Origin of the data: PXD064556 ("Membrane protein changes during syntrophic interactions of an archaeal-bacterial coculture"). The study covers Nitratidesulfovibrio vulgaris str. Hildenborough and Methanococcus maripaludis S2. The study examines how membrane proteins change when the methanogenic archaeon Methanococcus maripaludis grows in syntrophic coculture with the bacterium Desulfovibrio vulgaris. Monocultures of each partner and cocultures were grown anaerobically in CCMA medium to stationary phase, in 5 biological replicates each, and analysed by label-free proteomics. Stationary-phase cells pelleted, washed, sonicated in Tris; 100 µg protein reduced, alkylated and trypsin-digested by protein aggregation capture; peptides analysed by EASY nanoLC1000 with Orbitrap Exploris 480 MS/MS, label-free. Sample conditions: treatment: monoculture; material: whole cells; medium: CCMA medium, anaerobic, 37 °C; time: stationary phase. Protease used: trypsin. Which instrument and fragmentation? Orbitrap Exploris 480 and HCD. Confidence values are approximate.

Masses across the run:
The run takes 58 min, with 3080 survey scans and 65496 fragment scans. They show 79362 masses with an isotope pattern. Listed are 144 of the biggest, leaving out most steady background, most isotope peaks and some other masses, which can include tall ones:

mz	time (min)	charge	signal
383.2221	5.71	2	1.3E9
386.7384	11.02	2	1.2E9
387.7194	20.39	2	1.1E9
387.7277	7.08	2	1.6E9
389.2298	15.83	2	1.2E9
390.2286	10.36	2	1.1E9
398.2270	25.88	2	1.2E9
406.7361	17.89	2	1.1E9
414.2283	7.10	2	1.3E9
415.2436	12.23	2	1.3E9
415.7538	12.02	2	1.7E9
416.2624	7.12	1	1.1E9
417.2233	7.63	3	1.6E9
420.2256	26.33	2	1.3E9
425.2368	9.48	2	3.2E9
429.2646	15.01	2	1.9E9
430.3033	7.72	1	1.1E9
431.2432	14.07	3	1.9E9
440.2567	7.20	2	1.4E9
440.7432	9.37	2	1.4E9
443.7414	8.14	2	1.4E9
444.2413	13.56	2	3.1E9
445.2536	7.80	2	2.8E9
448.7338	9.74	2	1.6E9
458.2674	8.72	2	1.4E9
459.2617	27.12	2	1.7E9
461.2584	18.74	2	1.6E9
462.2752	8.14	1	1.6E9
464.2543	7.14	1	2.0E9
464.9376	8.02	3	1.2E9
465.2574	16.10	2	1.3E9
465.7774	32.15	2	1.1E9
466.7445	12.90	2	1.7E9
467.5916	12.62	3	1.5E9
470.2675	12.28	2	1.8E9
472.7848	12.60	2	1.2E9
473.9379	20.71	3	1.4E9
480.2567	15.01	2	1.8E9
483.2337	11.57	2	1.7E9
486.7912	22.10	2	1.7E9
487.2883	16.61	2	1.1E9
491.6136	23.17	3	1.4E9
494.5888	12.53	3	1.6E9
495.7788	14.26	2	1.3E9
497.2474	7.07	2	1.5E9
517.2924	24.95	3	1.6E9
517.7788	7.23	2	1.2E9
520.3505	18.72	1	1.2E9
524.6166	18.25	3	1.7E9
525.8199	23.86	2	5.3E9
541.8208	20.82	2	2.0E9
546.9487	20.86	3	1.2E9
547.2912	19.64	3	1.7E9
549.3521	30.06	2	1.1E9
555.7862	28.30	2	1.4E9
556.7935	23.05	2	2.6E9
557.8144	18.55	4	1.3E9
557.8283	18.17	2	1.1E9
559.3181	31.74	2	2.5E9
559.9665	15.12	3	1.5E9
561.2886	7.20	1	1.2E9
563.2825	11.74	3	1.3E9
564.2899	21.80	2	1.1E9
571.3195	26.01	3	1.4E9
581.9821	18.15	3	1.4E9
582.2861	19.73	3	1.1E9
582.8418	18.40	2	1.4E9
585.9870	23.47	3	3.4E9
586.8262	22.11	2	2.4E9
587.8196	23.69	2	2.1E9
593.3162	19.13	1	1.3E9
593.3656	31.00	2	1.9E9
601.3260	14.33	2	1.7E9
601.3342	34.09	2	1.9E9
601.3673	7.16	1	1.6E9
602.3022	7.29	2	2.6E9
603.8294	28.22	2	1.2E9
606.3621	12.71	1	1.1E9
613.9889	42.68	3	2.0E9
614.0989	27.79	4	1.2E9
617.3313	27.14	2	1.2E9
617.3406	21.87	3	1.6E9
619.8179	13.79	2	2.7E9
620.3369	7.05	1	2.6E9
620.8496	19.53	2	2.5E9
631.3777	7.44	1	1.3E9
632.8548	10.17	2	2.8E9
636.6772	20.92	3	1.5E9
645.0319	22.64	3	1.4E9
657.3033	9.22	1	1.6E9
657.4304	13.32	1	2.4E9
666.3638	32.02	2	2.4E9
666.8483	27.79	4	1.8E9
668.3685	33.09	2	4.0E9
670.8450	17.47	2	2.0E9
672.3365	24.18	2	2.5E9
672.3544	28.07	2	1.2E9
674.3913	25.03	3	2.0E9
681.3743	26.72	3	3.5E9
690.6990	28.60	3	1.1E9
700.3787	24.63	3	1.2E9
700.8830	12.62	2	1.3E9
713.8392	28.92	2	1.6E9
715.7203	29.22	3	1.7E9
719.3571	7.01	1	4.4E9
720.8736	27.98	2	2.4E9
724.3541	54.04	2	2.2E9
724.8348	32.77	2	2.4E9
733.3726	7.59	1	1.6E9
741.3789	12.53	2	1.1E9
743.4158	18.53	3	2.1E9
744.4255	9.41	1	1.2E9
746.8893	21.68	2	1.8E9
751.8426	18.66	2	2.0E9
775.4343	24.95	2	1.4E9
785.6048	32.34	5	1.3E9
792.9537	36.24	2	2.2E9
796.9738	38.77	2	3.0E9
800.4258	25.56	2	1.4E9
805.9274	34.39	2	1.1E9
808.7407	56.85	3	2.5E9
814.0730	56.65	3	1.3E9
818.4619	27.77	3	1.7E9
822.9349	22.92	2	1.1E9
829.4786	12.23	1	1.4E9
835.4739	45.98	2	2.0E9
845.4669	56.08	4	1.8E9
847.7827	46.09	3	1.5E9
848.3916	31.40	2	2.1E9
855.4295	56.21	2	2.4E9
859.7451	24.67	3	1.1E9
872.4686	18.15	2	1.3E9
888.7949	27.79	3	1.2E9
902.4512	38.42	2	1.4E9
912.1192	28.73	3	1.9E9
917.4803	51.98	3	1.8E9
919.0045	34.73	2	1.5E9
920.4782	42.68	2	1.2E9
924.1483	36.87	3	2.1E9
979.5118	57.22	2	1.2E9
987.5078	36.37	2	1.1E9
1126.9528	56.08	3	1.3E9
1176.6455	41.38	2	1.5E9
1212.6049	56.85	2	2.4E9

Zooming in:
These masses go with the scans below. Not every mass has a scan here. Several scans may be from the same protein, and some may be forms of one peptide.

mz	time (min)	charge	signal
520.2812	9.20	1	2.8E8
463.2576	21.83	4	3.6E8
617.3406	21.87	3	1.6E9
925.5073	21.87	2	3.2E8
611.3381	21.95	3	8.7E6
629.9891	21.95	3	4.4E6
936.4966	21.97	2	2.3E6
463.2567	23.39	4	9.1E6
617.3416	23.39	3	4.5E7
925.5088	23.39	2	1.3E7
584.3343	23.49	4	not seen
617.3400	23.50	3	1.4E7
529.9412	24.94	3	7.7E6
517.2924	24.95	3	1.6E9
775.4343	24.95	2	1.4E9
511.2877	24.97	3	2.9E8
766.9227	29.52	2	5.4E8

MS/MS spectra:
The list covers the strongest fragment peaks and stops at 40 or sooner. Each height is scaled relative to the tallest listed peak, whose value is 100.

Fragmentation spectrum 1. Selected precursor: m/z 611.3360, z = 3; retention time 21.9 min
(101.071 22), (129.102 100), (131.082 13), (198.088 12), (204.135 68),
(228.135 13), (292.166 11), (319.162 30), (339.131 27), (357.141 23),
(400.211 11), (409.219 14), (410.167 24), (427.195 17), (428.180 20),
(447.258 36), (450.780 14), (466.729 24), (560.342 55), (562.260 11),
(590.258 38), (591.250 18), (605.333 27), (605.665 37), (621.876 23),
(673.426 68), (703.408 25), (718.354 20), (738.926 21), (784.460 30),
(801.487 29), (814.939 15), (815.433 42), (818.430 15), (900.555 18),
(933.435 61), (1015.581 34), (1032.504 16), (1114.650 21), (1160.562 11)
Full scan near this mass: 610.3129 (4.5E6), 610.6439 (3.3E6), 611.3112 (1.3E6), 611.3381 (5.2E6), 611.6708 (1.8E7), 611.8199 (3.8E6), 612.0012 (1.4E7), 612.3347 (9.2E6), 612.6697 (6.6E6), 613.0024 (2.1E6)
Likeliest peptide: QSGT(-18.01)AYKVDVQLLKDGK
Estimated confidence: low, 50%
Other possibilities: QS(-18.01)GTAYKVDVQLLKDGK (very low, 35%)
Protein: S-layer protein (slp, Q6M088)
Fragment matches (top candidate): y2 204.135 | y3 319.162 | y4 447.258 | y5 560.342 | y6 673.426 | y7 801.487 | y8 900.555 | y8^2 450.780 | y9 1015.581 | y10 1114.650 | y11^2 621.876 | y12^2 703.408 | y13^2 738.926 | b5 427.195 | b6 590.258 | b7 718.354 | b8^2 409.219 | b9^2 466.729 | b15^2 814.939 | y1-18 129.102 | y7-17 784.460 | b2-18 198.088 | b4-17 339.131 | b5-17 410.167 | b8-18^2 400.211 | a1 101.071 | a6 562.260 | precursor-18^3 605.333 | precursor-17^3 605.665 | internal-VQ 228.135 | internal-YK 292.166

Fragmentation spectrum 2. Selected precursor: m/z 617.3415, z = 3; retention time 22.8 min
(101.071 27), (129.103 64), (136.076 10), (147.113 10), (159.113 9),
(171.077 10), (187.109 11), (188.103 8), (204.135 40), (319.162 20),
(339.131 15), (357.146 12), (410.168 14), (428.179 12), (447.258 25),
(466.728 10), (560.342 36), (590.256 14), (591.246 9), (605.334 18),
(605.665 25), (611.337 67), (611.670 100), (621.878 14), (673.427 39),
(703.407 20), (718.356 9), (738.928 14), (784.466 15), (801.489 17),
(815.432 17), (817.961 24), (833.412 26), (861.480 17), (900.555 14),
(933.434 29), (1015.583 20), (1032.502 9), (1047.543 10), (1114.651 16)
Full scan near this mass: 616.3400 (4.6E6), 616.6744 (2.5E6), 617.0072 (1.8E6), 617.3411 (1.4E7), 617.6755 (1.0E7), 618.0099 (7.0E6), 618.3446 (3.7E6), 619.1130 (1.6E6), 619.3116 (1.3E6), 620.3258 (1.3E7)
Likeliest peptide: QSGTAYKVDVQLLKDGK
Estimated confidence: very high, 99%
Protein: S-layer protein (slp, Q6M088)
Fragment matches: y1 147.113 | y2 204.135 | y3 319.162 | y4 447.258 | y5 560.342 | y6 673.427 | y7 801.489 | y8 900.555 | y9 1015.583 | y10 1114.651 | y11^2 621.878 | y12^2 703.407 | y13^2 738.928 | y15^2 817.961 | y16^2 861.480 | y1-18 129.103 | y2-17 187.109 | y7-17 784.466 | b4-17 357.146 | b5-17 428.179 | b6-18 590.256 | b6-17 591.246 | b7-18 718.356 | b9-17 933.434 | b9-18^2 466.728 | b10-17 1032.502 | b15-17^2 815.432 | a1 101.071 | a2 188.103 | precursor-18^3 611.337 | precursor-17^3 611.670 | imm. Y 136.076

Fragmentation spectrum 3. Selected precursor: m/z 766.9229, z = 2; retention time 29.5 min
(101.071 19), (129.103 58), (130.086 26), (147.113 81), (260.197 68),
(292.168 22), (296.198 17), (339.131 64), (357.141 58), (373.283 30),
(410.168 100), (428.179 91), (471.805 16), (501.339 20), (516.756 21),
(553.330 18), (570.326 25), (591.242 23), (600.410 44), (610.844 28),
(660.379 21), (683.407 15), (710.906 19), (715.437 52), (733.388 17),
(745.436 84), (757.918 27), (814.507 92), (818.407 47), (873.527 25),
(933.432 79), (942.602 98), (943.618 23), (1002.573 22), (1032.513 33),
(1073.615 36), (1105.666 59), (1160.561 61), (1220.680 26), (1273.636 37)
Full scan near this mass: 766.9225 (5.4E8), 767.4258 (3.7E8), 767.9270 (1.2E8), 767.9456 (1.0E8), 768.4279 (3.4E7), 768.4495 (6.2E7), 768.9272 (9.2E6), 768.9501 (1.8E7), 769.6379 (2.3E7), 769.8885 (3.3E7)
Likeliest peptide: (-17.03)-QSGTAYKVDVQLLK
Estimated confidence: very high, 99%
Protein: S-layer protein (slp, Q6M088)
Fragment matches: y1 147.113 | y2 260.197 | y3 373.283 | y4 501.339 | y5 600.410 | y6 715.437 | y7 814.507 | y8 942.602 | y8^2 471.805 | y9 1105.666 | y9^2 553.330 | b4 357.141 | b5 428.179 | b6 591.242 | b8 818.407 | b9 933.432 | b10 1032.513 | b10^2 516.756 | b11 1160.561 | b12 1273.636 | y1-18 129.103 | y1-17 130.086 | b4-18 339.131 | b5-18 410.168 | precursor-18^2 757.918 | internal-YK 292.168 | imm. Q 101.071
Another precursor seems to contribute: ITVFAEKPGFVIGR [z=2] - y7 745.436 | y8 873.527 | y9 1002.573 | y10 1073.615 | y11 1220.680

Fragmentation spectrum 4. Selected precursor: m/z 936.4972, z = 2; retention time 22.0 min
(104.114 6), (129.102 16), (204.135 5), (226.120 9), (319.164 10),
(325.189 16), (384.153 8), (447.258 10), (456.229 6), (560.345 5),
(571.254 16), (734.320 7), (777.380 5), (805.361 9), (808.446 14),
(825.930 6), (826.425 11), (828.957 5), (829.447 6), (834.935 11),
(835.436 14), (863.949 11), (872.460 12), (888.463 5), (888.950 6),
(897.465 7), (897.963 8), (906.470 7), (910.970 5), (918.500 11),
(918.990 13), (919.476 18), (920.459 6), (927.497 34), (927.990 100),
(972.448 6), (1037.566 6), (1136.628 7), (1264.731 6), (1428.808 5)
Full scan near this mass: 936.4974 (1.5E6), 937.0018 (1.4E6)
Against scan 2, this peptide measures about 21.98 Da heavier. The peaks in common include scan 2's y2, y3, y4 and y5. Shifted by that mass, divided by the ion's charge: that scan's y9 to 1037.566, y10 to 1136.628, y15^2 to 828.957, y16^2 to 872.460.
Likeliest peptide: QSGTAYKVDVQLLKDGK, carrying a sodium ion in place of a proton (+21.982 Da) at an undetermined site
Estimated confidence: high, 90%
Protein: S-layer protein (slp, Q6M088)
Fragment matches: y2 204.135 | y3 319.164 | y4 447.258 | y5 560.345 | y9 1037.566 | y10 1136.628 | y11 1264.731 | y15^2 828.957 | y16^2 872.460 | b8 835.436 | b9 972.448 | b15^2 834.935 | y1-18 129.102 | y16-17^2 863.949 | b15-18^2 825.930 | b15-17^2 826.425 | precursor-18^2 927.497 | precursor-17^2 927.990

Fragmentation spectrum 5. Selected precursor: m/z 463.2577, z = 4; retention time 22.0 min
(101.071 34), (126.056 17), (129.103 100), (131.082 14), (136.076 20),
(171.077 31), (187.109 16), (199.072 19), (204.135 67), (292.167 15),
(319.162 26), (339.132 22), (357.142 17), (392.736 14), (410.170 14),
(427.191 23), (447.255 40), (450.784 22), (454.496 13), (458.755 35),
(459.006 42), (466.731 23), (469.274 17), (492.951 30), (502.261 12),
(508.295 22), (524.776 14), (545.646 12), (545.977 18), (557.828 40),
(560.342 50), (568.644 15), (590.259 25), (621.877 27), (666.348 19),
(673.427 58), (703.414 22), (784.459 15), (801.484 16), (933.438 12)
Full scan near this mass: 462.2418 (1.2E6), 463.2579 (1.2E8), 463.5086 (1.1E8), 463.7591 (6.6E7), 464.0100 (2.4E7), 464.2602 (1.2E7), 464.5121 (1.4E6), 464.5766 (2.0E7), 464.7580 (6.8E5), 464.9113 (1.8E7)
The same neutral mass as scan 2, in a different charge state. The peaks in common include that scan's y2, y3, y4, y5, y6, y7, y11^2 and y12^2.
Likeliest peptide: QSGTAYKVDVQLLKDGK
Estimated confidence: very high, 99%
Protein: S-layer protein (slp, Q6M088)
Fragment matches: y2 204.135 | y3 319.162 | y4 447.255 | y5 560.342 | y6 673.427 | y7 801.484 | y8^2 450.784 | y9^2 508.295 | y10^2 557.828 | y11^2 621.877 | y12^2 703.414 | y12^3 469.274 | y13^3 492.951 | y15^3 545.646 | b16^3 568.644 | y1-18 129.103 | y2-17 187.109 | y7-17 784.459 | y7-17^2 392.736 | b2-17 199.072 | b4-17 357.142 | b5-18 427.191 | b6-18 590.259 | b9-17 933.438 | b9-18^2 466.731 | a1 101.071 | precursor-18^4 458.755 | precursor-17^4 459.006 | internal-YK 292.167 | imm. Y 136.076 | y15^3 13C 545.977

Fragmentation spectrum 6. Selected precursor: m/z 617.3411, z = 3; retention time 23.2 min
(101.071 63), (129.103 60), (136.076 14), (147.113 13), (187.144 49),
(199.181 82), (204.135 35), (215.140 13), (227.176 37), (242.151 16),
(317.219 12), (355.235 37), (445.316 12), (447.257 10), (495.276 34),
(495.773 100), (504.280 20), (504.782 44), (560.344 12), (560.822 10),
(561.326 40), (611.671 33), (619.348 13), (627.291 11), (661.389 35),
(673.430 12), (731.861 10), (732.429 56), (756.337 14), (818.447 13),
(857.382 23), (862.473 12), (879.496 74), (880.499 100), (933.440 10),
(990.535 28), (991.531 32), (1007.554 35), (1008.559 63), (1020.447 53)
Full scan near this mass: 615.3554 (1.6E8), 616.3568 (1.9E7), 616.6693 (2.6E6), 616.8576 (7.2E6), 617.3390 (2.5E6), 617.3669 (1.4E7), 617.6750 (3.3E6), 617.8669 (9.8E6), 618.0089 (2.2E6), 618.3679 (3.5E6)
Same neutral mass as scan 5, at another charge. The peaks in common include scan 5's y2, y4, y5 and y6.
Likeliest peptide: QSGTAYKVDVQLLKDGK
Estimated confidence: high, 90%
Protein: S-layer protein (slp, Q6M088)
Fragment matches: y1 147.113 | y2 204.135 | y4 447.257 | y5 560.344 | y6 673.430 | y1-18 129.103 | b9-17 933.440 | a1 101.071 | precursor-17^3 611.671 | imm. Y 136.076
Another precursor seems to contribute: LLQFASEKLGK [z=2] - b2 227.176 | y3 317.219 | b3 355.235 | y4 445.316 | y6 661.389 | y7 732.429 | y8 879.496 | y9 1007.554

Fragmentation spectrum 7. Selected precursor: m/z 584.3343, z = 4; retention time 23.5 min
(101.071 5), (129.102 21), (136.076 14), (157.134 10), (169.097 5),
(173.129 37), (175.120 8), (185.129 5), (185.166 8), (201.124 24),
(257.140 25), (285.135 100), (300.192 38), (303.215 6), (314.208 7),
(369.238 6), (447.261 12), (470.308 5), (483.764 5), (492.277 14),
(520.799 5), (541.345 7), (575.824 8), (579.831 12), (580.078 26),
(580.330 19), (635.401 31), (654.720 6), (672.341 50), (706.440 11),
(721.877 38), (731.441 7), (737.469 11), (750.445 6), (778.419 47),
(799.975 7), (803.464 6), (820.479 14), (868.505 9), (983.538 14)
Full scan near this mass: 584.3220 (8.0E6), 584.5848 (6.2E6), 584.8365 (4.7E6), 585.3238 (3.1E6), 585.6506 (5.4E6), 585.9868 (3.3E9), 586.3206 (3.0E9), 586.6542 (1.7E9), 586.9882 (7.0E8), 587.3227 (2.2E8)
Compared with scan 5, the neutral mass is about 484.31 Da heavier. Moved by the same mass, divided by the ion's charge: scan 5's y3 to 803.464 (y8 here), y9^2 to 750.445 (y14^2 here), y10^2 to 799.975 (y15^2 here).
Likeliest peptide: QSGTAYKVDVQLLKDGKVVASK
Estimated confidence: low, 60%
Protein: S-layer protein (slp, Q6M088), if the peptide is right
Fragment matches: y8 803.464 | y14^2 750.445 | y15^2 799.975 | y1-18 129.102 | a1 101.071 | precursor-18^4 579.831 | precursor-17^4 580.078 | imm. Y 136.076 | precursor-17^4 13C 580.330
Another precursor seems to contribute: ALYNAPLHLR [z=2] - y1 175.120 | b2 185.129 | y5 635.401 | y6 706.440 | y7 820.479 | y8 983.538

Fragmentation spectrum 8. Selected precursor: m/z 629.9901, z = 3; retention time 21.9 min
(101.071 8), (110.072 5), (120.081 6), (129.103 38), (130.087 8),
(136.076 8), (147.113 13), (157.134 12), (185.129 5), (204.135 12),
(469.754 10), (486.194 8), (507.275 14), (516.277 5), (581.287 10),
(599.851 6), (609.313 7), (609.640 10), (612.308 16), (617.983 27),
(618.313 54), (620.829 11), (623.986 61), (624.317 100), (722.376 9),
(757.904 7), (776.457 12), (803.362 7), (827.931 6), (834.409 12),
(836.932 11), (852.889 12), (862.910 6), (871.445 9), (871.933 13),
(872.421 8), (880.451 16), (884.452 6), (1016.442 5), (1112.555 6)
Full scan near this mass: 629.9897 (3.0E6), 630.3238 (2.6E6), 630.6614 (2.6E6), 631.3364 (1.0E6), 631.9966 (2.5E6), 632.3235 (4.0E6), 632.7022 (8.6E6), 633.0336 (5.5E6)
Likeliest peptide: QSGTAYKVDVQLLKDGK plus a calcium ion in place of two protons (+37.947 Da), site not determined
Estimated confidence: low, 40%
Protein: S-layer protein (slp, Q6M088), if the peptide is right
Fragment matches: y1 147.113 | y2 204.135 | y12^2 722.376 | y13^2 757.904 | y15^2 836.932 | y16^2 880.451 | y1-18 129.103 | y1-17 130.087 | y15-18^2 827.931 | y16-18^2 871.445 | y16-17^2 871.933 | b9-17^2 486.194 | b15-17^2 834.409 | b16-17^2 862.910 | a1 101.071 | precursor-18^3 623.986 | precursor-17^3 624.317 | imm. Y 136.076

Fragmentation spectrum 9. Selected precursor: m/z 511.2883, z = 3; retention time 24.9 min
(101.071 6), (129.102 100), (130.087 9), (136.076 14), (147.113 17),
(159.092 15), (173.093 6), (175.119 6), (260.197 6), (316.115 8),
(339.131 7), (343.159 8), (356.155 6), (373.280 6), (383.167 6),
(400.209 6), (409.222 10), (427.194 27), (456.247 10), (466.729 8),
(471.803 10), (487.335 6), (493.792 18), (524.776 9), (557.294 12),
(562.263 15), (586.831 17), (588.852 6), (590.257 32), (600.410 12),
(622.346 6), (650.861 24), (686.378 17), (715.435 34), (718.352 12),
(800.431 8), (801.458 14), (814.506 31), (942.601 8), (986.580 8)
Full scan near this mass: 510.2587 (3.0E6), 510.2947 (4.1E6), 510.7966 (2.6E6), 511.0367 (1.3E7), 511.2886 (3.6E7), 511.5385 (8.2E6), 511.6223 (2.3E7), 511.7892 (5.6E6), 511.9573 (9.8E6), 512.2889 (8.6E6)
Likeliest peptide: QSGT(-18.01)AYKVDVQLLK
Estimated confidence: low, 50%
Other possibilities: QS(-18.01)GTAYKVDVQLLK (low, 40%)
Protein: S-layer protein (slp, Q6M088)
Fragment matches (top candidate): y1 147.113 | y2 260.197 | y3 373.280 | y5 600.410 | y6 715.435 | y7 814.506 | y8 942.601 | y8^2 471.803 | y10^2 588.852 | b4 356.155 | b5 427.194 | b6 590.257 | b7 718.352 | b9^2 466.729 | y1-18 129.102 | y1-17 130.087 | b4-17 339.131 | b8-18^2 400.209 | a1 101.071 | a6 562.263 | internal-DVQ 343.159 | internal-DVQL 456.247 | imm. Y 136.076

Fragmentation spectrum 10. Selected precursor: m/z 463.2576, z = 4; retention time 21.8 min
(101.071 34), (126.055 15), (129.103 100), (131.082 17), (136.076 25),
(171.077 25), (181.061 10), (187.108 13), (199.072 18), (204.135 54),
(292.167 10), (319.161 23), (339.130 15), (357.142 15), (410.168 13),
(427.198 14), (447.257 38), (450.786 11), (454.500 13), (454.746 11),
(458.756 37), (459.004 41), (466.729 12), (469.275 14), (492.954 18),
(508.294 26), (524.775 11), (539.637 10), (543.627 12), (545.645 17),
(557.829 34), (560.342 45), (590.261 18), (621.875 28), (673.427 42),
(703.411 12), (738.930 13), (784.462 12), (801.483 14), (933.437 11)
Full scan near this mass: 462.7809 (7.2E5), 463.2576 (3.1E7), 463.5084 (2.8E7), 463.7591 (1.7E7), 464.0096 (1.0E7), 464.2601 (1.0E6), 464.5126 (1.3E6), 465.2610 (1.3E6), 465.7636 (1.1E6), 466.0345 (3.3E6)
The same neutral mass as scan 6, in a different charge state. Recurring here: that scan's y2, y4, y5 and y6.
Likeliest peptide: QSGTAYKVDVQLLKDGK
Estimated confidence: very high, 99%
Protein: S-layer protein (slp, Q6M088)
Fragment matches: y2 204.135 | y3 319.161 | y4 447.257 | y5 560.342 | y6 673.427 | y7 801.483 | y8^2 450.786 | y9^2 508.294 | y10^2 557.829 | y11^2 621.875 | y12^2 703.411 | y12^3 469.275 | y13^2 738.930 | y13^3 492.954 | y15^3 545.645 | y1-18 129.103 | y2-17 187.108 | y7-17 784.462 | b2-17 199.072 | b4-17 357.142 | b5-18 427.198 | b6-18 590.261 | b9-17 933.437 | b9-18^2 466.729 | a1 101.071 | precursor-18^4 458.756 | precursor-17^4 459.004 | internal-YK 292.167 | imm. Y 136.076

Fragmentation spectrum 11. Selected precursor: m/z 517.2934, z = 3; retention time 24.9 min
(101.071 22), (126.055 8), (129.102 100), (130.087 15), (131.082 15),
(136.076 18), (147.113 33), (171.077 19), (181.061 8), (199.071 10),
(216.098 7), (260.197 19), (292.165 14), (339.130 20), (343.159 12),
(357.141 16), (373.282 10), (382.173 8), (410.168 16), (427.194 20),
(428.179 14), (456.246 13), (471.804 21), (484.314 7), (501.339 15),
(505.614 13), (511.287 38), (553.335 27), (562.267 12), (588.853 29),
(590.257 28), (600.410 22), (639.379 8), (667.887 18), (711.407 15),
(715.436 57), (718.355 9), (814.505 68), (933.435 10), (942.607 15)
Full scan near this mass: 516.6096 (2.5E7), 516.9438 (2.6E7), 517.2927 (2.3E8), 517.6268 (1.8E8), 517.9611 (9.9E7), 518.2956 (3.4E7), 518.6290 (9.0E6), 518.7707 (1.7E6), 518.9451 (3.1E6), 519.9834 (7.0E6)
Against scan 3, the neutral mass is about 17.03 Da heavier. Recurring here: that scan's y3, y4, y5, y6, y7, y8, y8^2 and y9^2.
Likeliest peptide: QSGTAYKVDVQLLK
Estimated confidence: very high, 99%
Protein: S-layer protein (slp, Q6M088)
Fragment matches: y1 147.113 | y2 260.197 | y3 373.282 | y4 501.339 | y5 600.410 | y6 715.436 | y7 814.505 | y8 942.607 | y8^2 471.804 | y9^2 553.335 | y10^2 588.853 | y11^2 639.379 | y12^2 667.887 | y13^2 711.407 | b2 216.098 | y1-18 129.102 | y1-17 130.087 | y4-17 484.314 | b2-17 199.071 | b4-17 357.141 | b5-18 427.194 | b5-17 428.179 | b6-18 590.257 | b7-18 718.355 | b9-17 933.435 | a1 101.071 | precursor-18^3 511.287 | internal-YK 292.165 | internal-DVQL 456.246 | imm. Y 136.076

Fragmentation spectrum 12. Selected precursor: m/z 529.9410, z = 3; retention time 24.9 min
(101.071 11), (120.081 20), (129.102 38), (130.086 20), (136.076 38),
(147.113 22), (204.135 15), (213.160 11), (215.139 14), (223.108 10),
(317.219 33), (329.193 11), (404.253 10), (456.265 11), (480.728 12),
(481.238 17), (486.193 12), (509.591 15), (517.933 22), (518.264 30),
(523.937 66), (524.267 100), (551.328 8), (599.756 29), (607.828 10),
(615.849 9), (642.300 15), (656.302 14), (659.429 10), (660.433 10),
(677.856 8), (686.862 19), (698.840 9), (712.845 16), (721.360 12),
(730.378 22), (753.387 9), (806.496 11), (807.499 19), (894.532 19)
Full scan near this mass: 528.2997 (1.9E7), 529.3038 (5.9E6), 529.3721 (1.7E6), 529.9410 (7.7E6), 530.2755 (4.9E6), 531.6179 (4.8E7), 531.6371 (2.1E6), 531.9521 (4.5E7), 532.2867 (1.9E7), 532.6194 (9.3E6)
Likeliest peptide: QSGTAYKVDVQLLK, carrying a calcium ion in place of two protons (+37.947 Da) at an undetermined site
Estimated confidence: low, 40%
Protein: S-layer protein (slp, Q6M088), if the peptide is right
Fragment matches: y1 147.113 | y6 753.387 | y10^2 607.828 | y12^2 686.862 | y13^2 730.378 | b13^2 721.360 | y1-18 129.102 | y1-17 130.086 | y12-18^2 677.856 | b9-17^2 486.193 | b11-17^2 599.756 | b12-17^2 656.302 | b13-17^2 712.845 | a1 101.071 | precursor-18^3 523.937 | precursor-17^3 524.267 | imm. Y 136.076

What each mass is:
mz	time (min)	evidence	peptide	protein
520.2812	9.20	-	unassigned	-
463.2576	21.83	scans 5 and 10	QSGTAYKVDVQLLKDGK	slp
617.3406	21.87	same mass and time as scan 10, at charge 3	QSGTAYKVDVQLLKDGK	slp
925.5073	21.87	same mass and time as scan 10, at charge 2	QSGTAYKVDVQLLKDGK	slp
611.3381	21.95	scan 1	QSGT(-18.01)AYKVDVQLLKDGK (site uncertain)	slp
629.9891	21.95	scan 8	QSGTAYKVDVQLLKDGK plus a calcium ion in place of two protons (+37.947 Da), site not determined (only a guess)	slp, if the peptide is right
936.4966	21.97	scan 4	QSGTAYKVDVQLLKDGK and a sodium ion in place of a proton (+21.982 Da), position not fixed by the fragments	slp
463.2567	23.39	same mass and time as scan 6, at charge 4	QSGTAYKVDVQLLKDGK	slp
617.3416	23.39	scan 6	QSGTAYKVDVQLLKDGK	slp
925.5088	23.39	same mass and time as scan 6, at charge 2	QSGTAYKVDVQLLKDGK	slp
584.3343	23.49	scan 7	QSGTAYKVDVQLLKDGKVVASK (uncertain)	slp, if the peptide is right
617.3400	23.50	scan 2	QSGTAYKVDVQLLKDGK	slp
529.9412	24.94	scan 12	QSGTAYKVDVQLLK and a calcium ion in place of two protons (+37.947 Da), position not fixed by the fragments (only a guess)	slp, if the peptide is right
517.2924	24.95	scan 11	QSGTAYKVDVQLLK	slp
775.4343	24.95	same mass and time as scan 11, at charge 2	QSGTAYKVDVQLLK	slp
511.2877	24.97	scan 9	QSGT(-18.01)AYKVDVQLLK (site uncertain)	slp
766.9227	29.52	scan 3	(-17.03)-QSGTAYKVDVQLLK	slp

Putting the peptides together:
- Scans 1, 2, 3, 4, 5, 6, 9, 10 and 11: 2 peptides of S-layer protein (slp, Q6M088). These scans cover residues 303-319 of its 575 residues. Scans 7, 8 and 12 may belong here too.